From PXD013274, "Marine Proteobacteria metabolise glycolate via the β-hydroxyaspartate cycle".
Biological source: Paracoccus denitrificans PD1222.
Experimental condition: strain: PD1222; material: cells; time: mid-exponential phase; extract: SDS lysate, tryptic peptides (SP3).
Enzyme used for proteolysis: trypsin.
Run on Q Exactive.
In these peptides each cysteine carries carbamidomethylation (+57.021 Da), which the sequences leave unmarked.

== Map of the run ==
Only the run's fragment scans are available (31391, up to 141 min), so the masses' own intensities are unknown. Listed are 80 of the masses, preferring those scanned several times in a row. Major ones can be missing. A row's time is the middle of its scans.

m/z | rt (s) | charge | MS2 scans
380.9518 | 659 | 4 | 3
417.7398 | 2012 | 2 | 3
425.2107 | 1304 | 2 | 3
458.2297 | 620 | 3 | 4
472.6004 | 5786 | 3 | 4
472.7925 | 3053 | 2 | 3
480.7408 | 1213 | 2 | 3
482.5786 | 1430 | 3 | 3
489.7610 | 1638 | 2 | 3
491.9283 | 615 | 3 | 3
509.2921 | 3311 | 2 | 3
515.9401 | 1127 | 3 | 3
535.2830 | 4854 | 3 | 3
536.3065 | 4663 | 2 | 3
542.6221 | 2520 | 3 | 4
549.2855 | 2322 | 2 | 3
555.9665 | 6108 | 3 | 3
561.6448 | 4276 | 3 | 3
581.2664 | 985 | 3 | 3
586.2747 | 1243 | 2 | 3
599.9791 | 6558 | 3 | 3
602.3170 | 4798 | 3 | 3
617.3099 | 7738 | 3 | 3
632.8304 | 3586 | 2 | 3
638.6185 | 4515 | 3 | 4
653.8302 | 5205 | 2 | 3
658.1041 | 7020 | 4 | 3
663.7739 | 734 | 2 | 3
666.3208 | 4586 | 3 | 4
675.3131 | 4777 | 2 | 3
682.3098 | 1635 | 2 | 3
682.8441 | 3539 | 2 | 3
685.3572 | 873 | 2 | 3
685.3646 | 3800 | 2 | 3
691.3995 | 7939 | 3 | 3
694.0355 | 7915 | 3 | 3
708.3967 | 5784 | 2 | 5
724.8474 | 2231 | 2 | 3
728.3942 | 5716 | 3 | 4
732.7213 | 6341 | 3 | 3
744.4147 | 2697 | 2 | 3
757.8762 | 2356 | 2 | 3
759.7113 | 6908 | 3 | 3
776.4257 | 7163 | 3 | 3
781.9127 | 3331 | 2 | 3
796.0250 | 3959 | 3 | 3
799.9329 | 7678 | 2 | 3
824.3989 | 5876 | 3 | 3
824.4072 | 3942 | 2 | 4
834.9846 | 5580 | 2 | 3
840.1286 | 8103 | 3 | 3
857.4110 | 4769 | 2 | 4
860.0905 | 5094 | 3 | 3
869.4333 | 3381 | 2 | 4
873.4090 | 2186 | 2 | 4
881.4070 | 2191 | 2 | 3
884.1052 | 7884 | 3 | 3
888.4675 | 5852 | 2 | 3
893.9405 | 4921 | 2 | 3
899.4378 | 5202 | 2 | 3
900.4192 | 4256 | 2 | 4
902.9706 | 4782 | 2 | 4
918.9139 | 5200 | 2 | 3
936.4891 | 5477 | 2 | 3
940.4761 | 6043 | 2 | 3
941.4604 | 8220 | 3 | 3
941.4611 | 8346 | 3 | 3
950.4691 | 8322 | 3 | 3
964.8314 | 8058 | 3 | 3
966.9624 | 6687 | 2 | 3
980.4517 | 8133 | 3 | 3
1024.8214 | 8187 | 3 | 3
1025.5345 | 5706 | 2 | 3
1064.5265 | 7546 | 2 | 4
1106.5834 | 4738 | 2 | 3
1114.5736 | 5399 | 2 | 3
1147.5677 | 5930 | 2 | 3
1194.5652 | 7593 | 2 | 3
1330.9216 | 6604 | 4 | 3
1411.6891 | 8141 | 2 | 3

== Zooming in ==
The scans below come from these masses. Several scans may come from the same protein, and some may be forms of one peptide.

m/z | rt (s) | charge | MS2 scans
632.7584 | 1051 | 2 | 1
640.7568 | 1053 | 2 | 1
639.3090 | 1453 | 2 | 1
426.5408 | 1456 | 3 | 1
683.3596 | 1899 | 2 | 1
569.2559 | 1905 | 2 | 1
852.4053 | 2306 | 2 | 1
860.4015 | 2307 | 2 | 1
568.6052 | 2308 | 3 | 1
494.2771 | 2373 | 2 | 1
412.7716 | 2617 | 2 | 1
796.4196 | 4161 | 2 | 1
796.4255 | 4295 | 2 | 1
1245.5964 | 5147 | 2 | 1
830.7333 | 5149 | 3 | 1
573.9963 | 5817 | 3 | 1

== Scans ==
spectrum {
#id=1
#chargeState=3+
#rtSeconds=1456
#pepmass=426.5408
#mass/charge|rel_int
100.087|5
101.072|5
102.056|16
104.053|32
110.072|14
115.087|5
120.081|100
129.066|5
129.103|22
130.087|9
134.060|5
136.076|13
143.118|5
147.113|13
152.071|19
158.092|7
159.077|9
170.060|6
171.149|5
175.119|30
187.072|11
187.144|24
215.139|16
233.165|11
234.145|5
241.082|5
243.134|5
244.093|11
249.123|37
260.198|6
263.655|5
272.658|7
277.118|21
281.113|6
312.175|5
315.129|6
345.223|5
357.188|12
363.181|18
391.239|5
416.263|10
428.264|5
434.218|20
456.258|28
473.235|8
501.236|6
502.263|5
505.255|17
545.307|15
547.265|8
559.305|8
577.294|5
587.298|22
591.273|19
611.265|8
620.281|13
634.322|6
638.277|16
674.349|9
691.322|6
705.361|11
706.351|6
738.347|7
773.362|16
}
Proposed peptides: {"RAEVMADAAGMR": "99%"}
Annotation: 104.053 (immonium M); 175.119 (y(1)); 456.258 (b(4)); 587.298 (b(5)); 434.218 (y(4)); 363.181 (y(3)); 505.255 (y(5)); 102.056 (immonium E); 773.362 (b(7)); 620.281 (y(6)); 357.188 (b(3)); 559.305 (a(5)); 158.092 (y(1)-NH3); 315.129 (int DAAG); 691.322 (y(7)); 428.264 (a(4))

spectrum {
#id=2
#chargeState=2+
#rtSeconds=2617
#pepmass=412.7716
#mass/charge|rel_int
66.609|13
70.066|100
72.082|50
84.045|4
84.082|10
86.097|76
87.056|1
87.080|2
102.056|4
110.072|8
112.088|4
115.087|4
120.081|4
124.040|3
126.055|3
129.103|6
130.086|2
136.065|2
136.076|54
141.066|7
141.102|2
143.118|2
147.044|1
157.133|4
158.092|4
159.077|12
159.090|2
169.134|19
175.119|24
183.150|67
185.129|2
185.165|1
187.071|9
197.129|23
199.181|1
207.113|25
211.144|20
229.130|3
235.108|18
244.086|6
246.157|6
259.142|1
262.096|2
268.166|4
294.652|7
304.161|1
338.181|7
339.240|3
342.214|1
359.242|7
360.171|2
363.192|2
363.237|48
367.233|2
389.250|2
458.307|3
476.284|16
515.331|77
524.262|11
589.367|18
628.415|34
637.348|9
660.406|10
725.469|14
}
Proposed peptides: {"VPIGVIAR": "99%"}
Annotation: 70.066 (immonium P); 515.331 (y(5)); 86.097 (immonium L/I); 183.150 (int PI-CO); 72.082 (immonium V); 363.237 (y(7)^2); 628.415 (y(6)); 175.119 (y(1)); 197.129 (b(2)); 211.144 (int PI); 169.134 (a(2)); 725.469 (y(7)); 359.242 (y(3)); 246.157 (y(2)); 268.166 (int PIG); 158.092 (y(1)-NH3); 112.088 (immonium R-NH3); 157.133 (int IA-CO); 458.307 (y(4)); 229.130 (y(2)-NH3); 339.240 (a(4)); 185.129 (int IA); 367.233 (b(4)); 342.214 (y(3)-NH3)

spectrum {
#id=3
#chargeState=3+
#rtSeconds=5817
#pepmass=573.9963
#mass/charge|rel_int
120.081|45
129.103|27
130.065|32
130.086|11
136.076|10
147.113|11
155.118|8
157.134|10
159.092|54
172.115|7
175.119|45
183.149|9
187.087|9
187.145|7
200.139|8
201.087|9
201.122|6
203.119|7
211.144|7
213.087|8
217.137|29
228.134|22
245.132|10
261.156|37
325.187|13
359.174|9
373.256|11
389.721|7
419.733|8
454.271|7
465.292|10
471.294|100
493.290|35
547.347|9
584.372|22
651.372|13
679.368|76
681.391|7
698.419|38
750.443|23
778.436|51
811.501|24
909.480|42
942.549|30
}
Proposed peptides: {"ARPPAWVMINLPLNK": "99%"}
Annotation: 471.294 (y(4)); 679.368 (b(6)); 159.092 (immonium W); 778.436 (b(7)); 909.480 (b(8)); 698.419 (y(6)); 261.156 (y(2)); 493.290 (b(5)); 942.549 (y(8)); 217.137 (int MI-CO); 129.103 (y(1)-H2O); 811.501 (y(7)); 750.443 (a(7)); 228.134 (int IN); 584.372 (y(5)); 651.372 (a(6)); 325.187 (int NLP); 147.113 (y(1)); 130.086 (y(1)-NH3); 245.132 (int MI); 465.292 (a(5)); 183.149 (int LP-CO); 359.174 (int MIN); 200.139 (int IN-CO); 389.721 (b(7)^2); 203.119 (b(4)-NH3^2); 681.391 (y(6)-NH3); 454.271 (y(4)-NH3); 211.144 (int LP)

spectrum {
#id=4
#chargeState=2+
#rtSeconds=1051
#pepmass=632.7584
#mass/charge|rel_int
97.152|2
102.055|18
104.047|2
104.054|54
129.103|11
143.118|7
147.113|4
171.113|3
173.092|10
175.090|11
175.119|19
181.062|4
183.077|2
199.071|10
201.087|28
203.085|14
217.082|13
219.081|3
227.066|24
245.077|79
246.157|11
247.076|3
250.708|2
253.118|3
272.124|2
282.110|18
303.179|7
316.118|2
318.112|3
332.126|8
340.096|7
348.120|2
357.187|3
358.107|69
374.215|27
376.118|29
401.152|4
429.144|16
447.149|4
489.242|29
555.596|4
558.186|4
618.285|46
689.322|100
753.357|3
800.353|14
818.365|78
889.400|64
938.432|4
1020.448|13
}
Proposed peptides: {"EDMAEAEDQAR": "99%"}
Annotation: 689.322 (y(6)); 245.077 (b(2)); 818.365 (y(7)); 358.107 (b(3)-H2O); 889.400 (y(8)); 104.054 (immonium M); 618.285 (y(5)); 489.242 (y(4)); 376.118 (b(3)); 201.087 (int AE); 374.215 (y(3)); 227.066 (b(2)-H2O); 175.119 (y(1)); 102.055 (a(1)); 429.144 (b(4)-H2O); 800.353 (y(7)-H2O); 203.085 (int MA); 1020.448 (y(9)); 217.082 (a(2)); 175.090 (int MA-CO); 246.157 (y(2)); 173.092 (int AE-CO); 332.126 (int MAE); 558.186 (b(5)-H2O); 318.112 (int DMA); 247.076 (int DM); 357.187 (y(3)-NH3); 219.081 (int DM-CO); 183.077 (int AE-H2O); 272.124 (int AEA); 348.120 (a(3))

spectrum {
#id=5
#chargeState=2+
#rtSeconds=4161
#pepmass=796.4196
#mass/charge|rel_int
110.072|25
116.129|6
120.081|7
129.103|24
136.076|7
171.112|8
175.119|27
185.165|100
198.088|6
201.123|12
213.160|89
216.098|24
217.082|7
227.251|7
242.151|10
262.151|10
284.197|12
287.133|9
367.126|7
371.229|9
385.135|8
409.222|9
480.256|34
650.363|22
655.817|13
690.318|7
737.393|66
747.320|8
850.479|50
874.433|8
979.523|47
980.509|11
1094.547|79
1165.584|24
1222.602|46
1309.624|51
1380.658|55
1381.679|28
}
Proposed peptides: {"LVASGANEISGIAFSR": "90%"}
Annotation: 185.165 (a(2)); 213.160 (b(2)); 737.393 (y(7)); 850.479 (y(8)); 979.523 (y(9)); 480.256 (y(4)); 175.119 (y(1)); 216.098 (int ASG); 650.363 (y(6)); 201.123 (int IS); 284.197 (b(3)); 262.151 (y(2)); 242.151 (int GIA); 409.222 (y(3)); 371.229 (b(4)); 287.133 (int ASGA); 171.112 (int VA); 120.081 (immonium F); 198.088 (int ASG-H2O)

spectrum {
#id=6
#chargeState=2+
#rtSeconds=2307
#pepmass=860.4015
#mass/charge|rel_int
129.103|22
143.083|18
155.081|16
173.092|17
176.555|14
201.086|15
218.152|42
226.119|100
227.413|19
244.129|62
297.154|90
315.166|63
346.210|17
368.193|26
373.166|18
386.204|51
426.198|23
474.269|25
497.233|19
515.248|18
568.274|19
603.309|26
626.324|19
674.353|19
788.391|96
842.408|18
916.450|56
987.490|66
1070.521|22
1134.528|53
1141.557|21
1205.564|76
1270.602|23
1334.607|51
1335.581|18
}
Proposed peptides: {"AATAAEAM(+15.99)AQNAEQQAK": "99%"}
Annotation: 226.119 (b(3)-H2O); 788.391 (y(7)); 297.154 (b(4)-H2O); 1205.564 (y(11)); 987.490 (y(9)); 315.166 (b(4)); 244.129 (b(3)); 916.450 (y(8)); 1134.528 (y(10)); 386.204 (b(5)); 1334.607 (y(12)); 218.152 (y(2)); 368.193 (b(5)-H2O); 603.309 (y(5)); 474.269 (y(4)); 1270.602 (y(12)-CH4SO); 129.103 (y(1)-H2O); 1070.521 (y(10)-CH4SO); 1141.557 (y(11)-CH4SO); 497.233 (b(6)-H2O); 568.274 (b(7)-H2O); 674.353 (y(6)); 143.083 (b(2)); 515.248 (b(6)); 346.210 (y(3)); 173.092 (int AT); 155.081 (int AT-H2O); 201.086 (int AE)

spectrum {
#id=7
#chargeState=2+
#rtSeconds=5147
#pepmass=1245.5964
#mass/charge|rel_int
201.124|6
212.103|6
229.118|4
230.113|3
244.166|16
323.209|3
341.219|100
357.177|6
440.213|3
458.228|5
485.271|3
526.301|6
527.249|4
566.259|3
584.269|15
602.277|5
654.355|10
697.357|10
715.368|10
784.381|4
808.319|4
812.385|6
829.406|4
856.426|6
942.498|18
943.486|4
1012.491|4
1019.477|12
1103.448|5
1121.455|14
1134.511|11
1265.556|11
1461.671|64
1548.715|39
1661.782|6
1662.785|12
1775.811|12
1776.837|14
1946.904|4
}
Proposed peptides: {"DIQTSGLNLSPVMDYSDQGQPPK": "99%"}
Annotation: 341.219 (y(3)); 1461.671 (y(13)); 1548.715 (y(14)); 942.498 (b(9)); 244.166 (y(2)); 584.269 (b(6)-H2O); 1019.477 (y(9)); 1775.811 (y(16)); 1265.556 (y(11)); 1134.511 (y(10)); 654.355 (y(6)); 697.357 (b(7)-H2O); 715.368 (b(7)); 812.385 (b(8)-NH3); 201.124 (a(2)); 212.103 (int QT-H2O); 357.177 (b(3)); 526.301 (y(5)); 856.426 (y(8)); 1661.782 (y(15)); 602.277 (b(6)); 458.228 (b(4)); 527.249 (b(5)-H2O); 1946.904 (b(18)-H2O); 229.118 (b(2)); 829.406 (b(8)); 1012.491 (b(10)-NH3); 230.113 (int QT); 323.209 (y(3)-H2O); 440.213 (b(4)-H2O)

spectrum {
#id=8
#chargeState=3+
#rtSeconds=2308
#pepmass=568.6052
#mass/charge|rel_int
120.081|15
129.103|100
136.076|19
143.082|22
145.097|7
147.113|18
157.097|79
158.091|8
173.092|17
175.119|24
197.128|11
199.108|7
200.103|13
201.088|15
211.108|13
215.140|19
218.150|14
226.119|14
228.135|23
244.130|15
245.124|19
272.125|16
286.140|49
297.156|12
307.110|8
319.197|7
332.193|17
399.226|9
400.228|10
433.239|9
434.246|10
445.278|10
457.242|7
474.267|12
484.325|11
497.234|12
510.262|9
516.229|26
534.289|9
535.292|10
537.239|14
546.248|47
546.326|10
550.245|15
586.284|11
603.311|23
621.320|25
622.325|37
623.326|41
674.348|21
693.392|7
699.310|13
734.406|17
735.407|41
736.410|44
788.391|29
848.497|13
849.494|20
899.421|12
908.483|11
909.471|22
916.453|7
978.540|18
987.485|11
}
Relative to scan 6, this peptide measures about 15.99 Da lighter. The peaks in common include scan 6's b(3), y(2), y(4), y(5), y(6), y(7), y(8) and y(9).
Proposed peptides: {"AATAAEAMAQNAEQQAK": "99%"}
Annotation: 129.103 (y(1)-H2O); 788.391 (y(7)); 603.311 (y(5)); 143.082 (b(2)); 674.348 (y(6)); 147.113 (y(1)); 272.125 (int AAE); 244.130 (b(3)); 226.119 (b(3)-H2O); 218.150 (y(2)); 699.310 (b(8)-H2O); 474.267 (y(4)); 297.156 (b(4)-H2O); 899.421 (y(8)-NH3); 497.234 (b(6)-H2O); 987.485 (y(9)); 586.284 (b(7)); 457.242 (y(4)-NH3); 916.453 (y(8))

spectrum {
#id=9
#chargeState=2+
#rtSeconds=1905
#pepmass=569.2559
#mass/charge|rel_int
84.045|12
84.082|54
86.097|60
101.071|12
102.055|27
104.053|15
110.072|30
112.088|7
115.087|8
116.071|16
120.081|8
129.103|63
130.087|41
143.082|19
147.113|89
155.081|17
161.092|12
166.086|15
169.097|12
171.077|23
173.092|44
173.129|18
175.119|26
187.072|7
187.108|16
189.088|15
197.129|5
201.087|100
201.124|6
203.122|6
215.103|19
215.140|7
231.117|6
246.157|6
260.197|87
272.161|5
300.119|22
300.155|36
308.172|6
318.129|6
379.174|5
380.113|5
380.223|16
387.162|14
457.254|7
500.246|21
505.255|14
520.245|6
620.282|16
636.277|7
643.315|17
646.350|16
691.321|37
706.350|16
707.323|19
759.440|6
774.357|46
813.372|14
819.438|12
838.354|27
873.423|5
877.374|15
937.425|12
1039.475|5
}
Compared with scan 1, this peptide measures about 140.10 Da lighter. Shared peaks include scan 1's y(1), y(5), y(6) and y(7).
Proposed peptides: {"AEVM(+15.99)ADAAGMR": "98%"}
Annotation: 201.087 (b(2)); 774.357 (y(8)-CH4SO); 173.092 (a(2)); 691.321 (y(7)); 300.155 (b(3)); 838.354 (y(8)); 102.055 (immonium E); 175.119 (y(1)); 620.282 (y(6)); 104.053 (immonium M); 505.255 (y(5)); 937.425 (y(9)); 84.045 (immonium E-H2O); 112.088 (immonium R-NH3); 272.161 (a(3)); 873.423 (y(9)-CH4SO)

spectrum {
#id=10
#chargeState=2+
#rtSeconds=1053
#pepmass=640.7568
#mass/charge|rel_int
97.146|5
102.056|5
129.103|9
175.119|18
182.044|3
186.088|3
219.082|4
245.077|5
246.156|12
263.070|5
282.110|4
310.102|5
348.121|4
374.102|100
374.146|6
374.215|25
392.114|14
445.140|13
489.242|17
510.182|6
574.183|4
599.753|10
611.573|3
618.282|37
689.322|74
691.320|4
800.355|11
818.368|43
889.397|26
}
Compared with scan 4, the neutral mass is about 16.00 Da heavier. Recurring here: scan 4's y(1), y(2), y(3), y(4), y(5), y(6), y(7) and y(8). Shifted by that mass: scan 4's b(3) to 392.114.
Proposed peptides: {"EDM(+15.99)AEAEDQAR": "99%"}
Annotation: 374.102 (b(3)-H2O); 689.322 (y(6)); 818.368 (y(7)); 618.282 (y(5)); 889.397 (y(8)); 374.215 (y(3)); 175.119 (y(1)); 489.242 (y(4)); 392.114 (b(3)); 445.140 (b(4)-H2O); 246.156 (y(2)); 800.355 (y(7)-H2O); 102.056 (a(1)); 245.077 (b(2)); 263.070 (int DM(+15.99)); 574.183 (b(5)-H2O); 348.121 (int M(+15.99)AE); 219.082 (int M(+15.99)A)

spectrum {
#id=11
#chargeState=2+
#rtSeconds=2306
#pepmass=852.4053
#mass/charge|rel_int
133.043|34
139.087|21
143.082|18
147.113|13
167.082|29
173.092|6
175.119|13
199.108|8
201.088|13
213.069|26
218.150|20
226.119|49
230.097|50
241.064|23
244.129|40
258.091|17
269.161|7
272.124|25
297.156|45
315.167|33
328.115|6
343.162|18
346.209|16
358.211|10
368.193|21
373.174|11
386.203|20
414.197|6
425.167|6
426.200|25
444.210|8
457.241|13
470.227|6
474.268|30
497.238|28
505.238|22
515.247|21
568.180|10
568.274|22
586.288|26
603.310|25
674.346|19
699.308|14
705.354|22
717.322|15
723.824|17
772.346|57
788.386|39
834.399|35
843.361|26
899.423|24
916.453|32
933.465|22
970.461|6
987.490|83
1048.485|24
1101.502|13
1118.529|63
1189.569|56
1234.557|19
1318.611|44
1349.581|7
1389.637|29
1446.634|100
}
The same neutral mass as scan 8, at another charge and at about the same time. Recurring here: that scan's y(1), y(2), y(4), y(5), y(6), y(7), y(8) and y(9).
Proposed peptides: {"AATAAEAMAQNAEQQAK": "99%"}
Annotation: 987.490 (y(9)); 1118.529 (y(10)); 1189.569 (y(11)); 226.119 (b(3)-H2O); 297.156 (b(4)-H2O); 1318.611 (y(12)); 244.129 (b(3)); 788.386 (y(7)); 315.167 (b(4)); 916.453 (y(8)); 474.268 (y(4)); 1389.637 (y(13)); 497.238 (b(6)-H2O); 586.288 (b(7)); 272.124 (int AAE); 603.310 (y(5)); 899.423 (y(8)-NH3); 568.274 (b(7)-H2O); 515.247 (b(6)); 368.193 (b(5)-H2O); 218.150 (y(2)); 386.203 (b(5)); 674.346 (y(6)); 343.162 (int AAEA); 143.082 (b(2)); 346.209 (y(3)); 717.322 (b(8)); 699.308 (b(8)-H2O); 1101.502 (b(12)); 201.088 (int AE); 147.113 (y(1)); 457.241 (y(4)-NH3); 373.174 (int TAAE); 358.211 (a(5)); 970.461 (y(9)-NH3); 173.092 (int AT)
Probable co-eluting peptide: CPPDDADVESLSGGER/2 at m/z 852.36, with 175.119 (y(1)); 258.091 (b(2)); 505.238 (y(5)); 705.354 (y(7)); 834.399 (y(8)); 933.465 (y(9)); 1234.557 (y(12)); 1349.581 (y(13)); 1446.634 (y(14))

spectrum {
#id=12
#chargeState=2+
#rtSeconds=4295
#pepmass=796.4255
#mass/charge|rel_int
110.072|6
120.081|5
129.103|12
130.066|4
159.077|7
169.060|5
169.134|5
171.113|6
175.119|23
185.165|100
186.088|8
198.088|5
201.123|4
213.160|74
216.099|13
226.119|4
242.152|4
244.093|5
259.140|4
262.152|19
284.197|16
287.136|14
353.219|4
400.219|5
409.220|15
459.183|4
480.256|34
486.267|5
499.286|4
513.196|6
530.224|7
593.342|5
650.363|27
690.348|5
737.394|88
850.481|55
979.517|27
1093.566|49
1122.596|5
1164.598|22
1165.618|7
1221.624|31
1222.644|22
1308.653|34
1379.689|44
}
The same precursor as scan 5, but 2 min later. Recurring here: scan 5's y(1), y(2), y(3), y(4), y(6), y(7), y(8) and y(9).
Proposed peptides: {"LVASGANEISGIAFSR": "99%"}
Annotation: 185.165 (a(2)); 737.394 (y(7)); 213.160 (b(2)); 850.481 (y(8)); 1093.566 (y(10)); 1379.689 (y(14)); 480.256 (y(4)); 1308.653 (y(13)); 1221.624 (y(12)); 650.363 (y(6)); 979.517 (y(9)); 175.119 (y(1)); 1164.598 (y(11)); 262.152 (y(2)); 284.197 (b(3)); 409.220 (y(3)); 287.136 (int ASGA); 216.099 (int ASG); 186.088 (int AN); 159.077 (int AS); 1165.618 (b(13)-H2O); 171.113 (int VA); 198.088 (int ASG-H2O); 593.342 (y(5)); 690.348 (y(14)^2); 244.093 (int NE); 120.081 (immonium F); 242.152 (int GIA); 499.286 (b(6)); 201.123 (int IS); 353.219 (b(4)-H2O)

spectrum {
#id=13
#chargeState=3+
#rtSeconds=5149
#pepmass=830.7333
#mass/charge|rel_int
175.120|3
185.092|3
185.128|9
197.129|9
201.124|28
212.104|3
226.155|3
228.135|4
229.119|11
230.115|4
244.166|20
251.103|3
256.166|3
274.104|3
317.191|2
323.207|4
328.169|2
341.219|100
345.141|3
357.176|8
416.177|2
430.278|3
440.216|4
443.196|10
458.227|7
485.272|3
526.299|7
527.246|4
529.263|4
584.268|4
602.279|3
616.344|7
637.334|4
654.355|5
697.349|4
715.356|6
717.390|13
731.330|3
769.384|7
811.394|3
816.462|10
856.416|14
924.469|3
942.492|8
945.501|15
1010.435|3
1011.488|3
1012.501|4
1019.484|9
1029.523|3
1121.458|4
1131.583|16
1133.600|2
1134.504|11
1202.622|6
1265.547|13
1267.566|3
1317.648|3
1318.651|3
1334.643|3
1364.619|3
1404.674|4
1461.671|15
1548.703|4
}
Same neutral mass as scan 7, at another charge and at about the same time. The peaks in common include that scan's y(5), y(6), y(8), y(9), y(10), y(11), y(13) and y(14).
Proposed peptides: {"DIQTSGLNLSPVMDYSDQGQPPK": "99%"}
Annotation: 341.219 (y(3)); 201.124 (a(2)); 244.166 (y(2)); 1461.671 (y(13)); 856.416 (y(8)); 1265.547 (y(11)); 1134.504 (y(10)); 229.119 (b(2)); 443.196 (int PVMD); 197.129 (int PV); 1019.484 (y(9)); 942.492 (b(9)); 357.176 (b(3)); 769.384 (y(7)); 458.227 (b(4)); 526.299 (y(5)); 654.355 (y(6)); 440.216 (b(4)-H2O); 228.135 (int LN); 697.349 (b(7)-H2O); 230.115 (int QT); 584.268 (b(6)-H2O); 637.334 (y(6)-NH3); 1548.703 (y(14)); 527.246 (b(5)-H2O); 323.207 (y(3)-H2O); 1012.501 (b(10)-NH3); 212.104 (int QT-H2O); 1364.619 (y(12)); 811.394 (b(8)-H2O); 602.279 (b(6)); 1029.523 (b(10)); 251.103 (int YS); 226.155 (y(2)-H2O); 185.092 (int SP); 328.169 (int PVM)
Probable co-eluting peptide: ALASDAWEVTGELAAR/2 at m/z 830.42, with 175.120 (y(1)); 185.128 (b(2)); 256.166 (b(3)); 317.191 (y(3)); 430.278 (y(4)); 529.263 (b(6)); 616.344 (y(6)); 717.390 (y(7)); 816.462 (y(8)); 945.501 (y(9)); 1131.583 (y(10)); 1202.622 (y(11)); 1317.648 (y(12)); 1404.674 (y(13))

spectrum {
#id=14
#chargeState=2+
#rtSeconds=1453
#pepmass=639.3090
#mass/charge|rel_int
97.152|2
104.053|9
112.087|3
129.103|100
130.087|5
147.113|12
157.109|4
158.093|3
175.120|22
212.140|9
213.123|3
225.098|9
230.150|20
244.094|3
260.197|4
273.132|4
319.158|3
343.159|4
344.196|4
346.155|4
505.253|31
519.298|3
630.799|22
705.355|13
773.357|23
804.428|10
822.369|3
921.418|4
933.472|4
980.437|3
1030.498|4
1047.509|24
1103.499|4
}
The same neutral mass as scan 1, at another charge and at about the same time. The peaks in common include scan 1's b(7), y(1) and y(5).
Proposed peptides: {"RAEVMADAAGMR": "90%"}
Annotation: 505.253 (y(5)); 773.357 (b(7)); 175.120 (y(1)); 630.799 (precursor-NH3^2); 104.053 (immonium M); 346.155 (y(3)-NH3); 1103.499 (b(11)); 921.418 (y(9)); 157.109 (y(1)-H2O); 158.093 (y(1)-NH3); 822.369 (y(8)); 112.087 (immonium R-NH3)

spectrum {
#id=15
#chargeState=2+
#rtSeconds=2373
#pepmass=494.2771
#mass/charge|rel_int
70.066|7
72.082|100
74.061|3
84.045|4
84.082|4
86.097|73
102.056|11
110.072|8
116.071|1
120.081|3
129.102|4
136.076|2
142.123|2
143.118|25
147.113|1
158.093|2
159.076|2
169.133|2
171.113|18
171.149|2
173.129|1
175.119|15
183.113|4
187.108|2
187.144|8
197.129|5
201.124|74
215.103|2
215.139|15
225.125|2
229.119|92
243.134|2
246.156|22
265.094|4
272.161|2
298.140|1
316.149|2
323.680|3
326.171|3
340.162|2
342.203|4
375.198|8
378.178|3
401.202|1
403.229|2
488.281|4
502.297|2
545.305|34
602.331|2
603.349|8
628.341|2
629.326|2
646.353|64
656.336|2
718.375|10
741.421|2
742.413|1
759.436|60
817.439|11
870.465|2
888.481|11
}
Proposed peptides: {"VEITGIEAR": "99%"}
Annotation: 72.082 (immonium V); 229.119 (b(2)); 201.124 (a(2)); 86.097 (immonium L/I); 646.353 (y(6)); 759.436 (y(7)); 545.305 (y(5)); 143.118 (int GI-CO); 246.156 (y(2)); 171.113 (int GI); 215.139 (int IT); 175.119 (y(1)); 102.056 (immonium E); 888.481 (y(8)); 375.198 (y(3)); 187.144 (int IT-CO); 197.129 (int IT-H2O); 342.203 (b(3)); 488.281 (y(4)); 84.045 (immonium E-H2O); 74.061 (immonium T); 323.680 (y(6)^2); 243.134 (int EI); 629.326 (y(6)-NH3); 158.093 (y(1)-NH3); 272.161 (int ITG); 870.465 (y(8)-H2O); 159.076 (int TG); 741.421 (y(7)-H2O); 628.341 (y(6)-H2O); 225.125 (int EI-H2O); 401.202 (int EITG); 742.413 (y(7)-NH3)

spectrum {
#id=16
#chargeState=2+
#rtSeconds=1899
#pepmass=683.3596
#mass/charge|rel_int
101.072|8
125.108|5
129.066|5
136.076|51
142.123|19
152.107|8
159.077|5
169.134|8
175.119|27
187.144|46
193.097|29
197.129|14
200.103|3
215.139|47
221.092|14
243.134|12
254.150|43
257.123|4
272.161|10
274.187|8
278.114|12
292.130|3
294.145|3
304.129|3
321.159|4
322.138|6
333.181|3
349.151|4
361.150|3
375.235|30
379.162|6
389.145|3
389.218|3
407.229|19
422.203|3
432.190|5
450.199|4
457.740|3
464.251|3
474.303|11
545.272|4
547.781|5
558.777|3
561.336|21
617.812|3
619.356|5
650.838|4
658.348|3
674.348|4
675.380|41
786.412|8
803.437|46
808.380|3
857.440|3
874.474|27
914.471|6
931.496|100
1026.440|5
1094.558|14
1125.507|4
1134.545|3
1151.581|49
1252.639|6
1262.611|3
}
Proposed peptides: {"LTGYGAQNSVTVR": "99%"}
Annotation: 931.496 (y(9)); 136.076 (immonium Y); 1151.581 (y(11)); 215.139 (b(2)); 187.144 (a(2)); 803.437 (y(7)); 254.150 (b(3)-H2O); 675.380 (y(6)); 375.235 (y(3)); 193.097 (int GY-CO); 874.474 (y(8)); 175.119 (y(1)); 561.336 (y(5)); 197.129 (b(2)-H2O); 221.092 (int GY); 1094.558 (y(10)); 278.114 (int GYG); 474.303 (y(4)); 272.161 (b(3)); 101.072 (immonium Q); 786.412 (y(7)-NH3); 274.187 (y(2)); 914.471 (y(9)-NH3); 1252.639 (y(12)); 379.162 (int TGYG); 322.138 (int TGY); 547.781 (y(10)^2); 129.066 (int GA); 159.077 (int TG); 349.151 (int GYGA); 545.272 (b(6)-H2O); 257.123 (int GAQ); 617.812 (y(12)-H2O^2); 304.129 (int TGY-H2O); 1134.545 (y(11)-NH3); 200.103 (int AQ); 457.740 (y(9)-NH3^2); 292.130 (int YGA); 658.348 (y(6)-NH3)

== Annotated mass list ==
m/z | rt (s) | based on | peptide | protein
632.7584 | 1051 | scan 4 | EDMAEAEDQAR | DUF541 domain-containing protein (A1B3D1)
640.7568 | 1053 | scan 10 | EDM(+15.99)AEAEDQAR | DUF541 domain-containing protein (A1B3D1)
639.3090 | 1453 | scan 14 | RAEVMADAAGMR | DUF541 domain-containing protein (A1B3D1)
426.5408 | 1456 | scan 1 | RAEVMADAAGMR | DUF541 domain-containing protein (A1B3D1)
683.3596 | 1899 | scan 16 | LTGYGAQNSVTVR | DUF541 domain-containing protein (A1B3D1)
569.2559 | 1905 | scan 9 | AEVM(+15.99)ADAAGMR | DUF541 domain-containing protein (A1B3D1)
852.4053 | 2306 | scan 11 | AATAAEAMAQNAEQQAK | DUF541 domain-containing protein (A1B3D1)
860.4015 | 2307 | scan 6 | AATAAEAM(+15.99)AQNAEQQAK | DUF541 domain-containing protein (A1B3D1)
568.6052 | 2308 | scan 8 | AATAAEAMAQNAEQQAK | DUF541 domain-containing protein (A1B3D1)
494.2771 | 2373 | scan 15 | VEITGIEAR | nadD
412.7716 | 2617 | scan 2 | VPIGVIAR | nadD
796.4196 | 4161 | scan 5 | LVASGANEISGIAFSR | DUF541 domain-containing protein (A1B3D1)
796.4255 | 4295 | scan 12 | LVASGANEISGIAFSR | DUF541 domain-containing protein (A1B3D1)
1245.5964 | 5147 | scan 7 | DIQTSGLNLSPVMDYSDQGQPPK | DUF541 domain-containing protein (A1B3D1)
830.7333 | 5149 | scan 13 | DIQTSGLNLSPVMDYSDQGQPPK | DUF541 domain-containing protein (A1B3D1)
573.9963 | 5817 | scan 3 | ARPPAWVMINLPLNK | nadD

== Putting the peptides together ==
- Scans 1, 4, 5, 6, 7, 8, 9, 10, 11, 12, 13, 14 and 16: 7 peptides of DUF541 domain-containing protein (Pden_1932, A1B3D1). These scans cover residues 76-92, 106-141, 155-181 and 191-202 of its 281 residues.
- Scans 2, 3 and 15: 3 peptides of Probable nicotinate-nucleotide adenylyltransferase (nadD, A1B1M9). These scans cover residues 78-86, 133-140 and 172-186 of its 200 residues.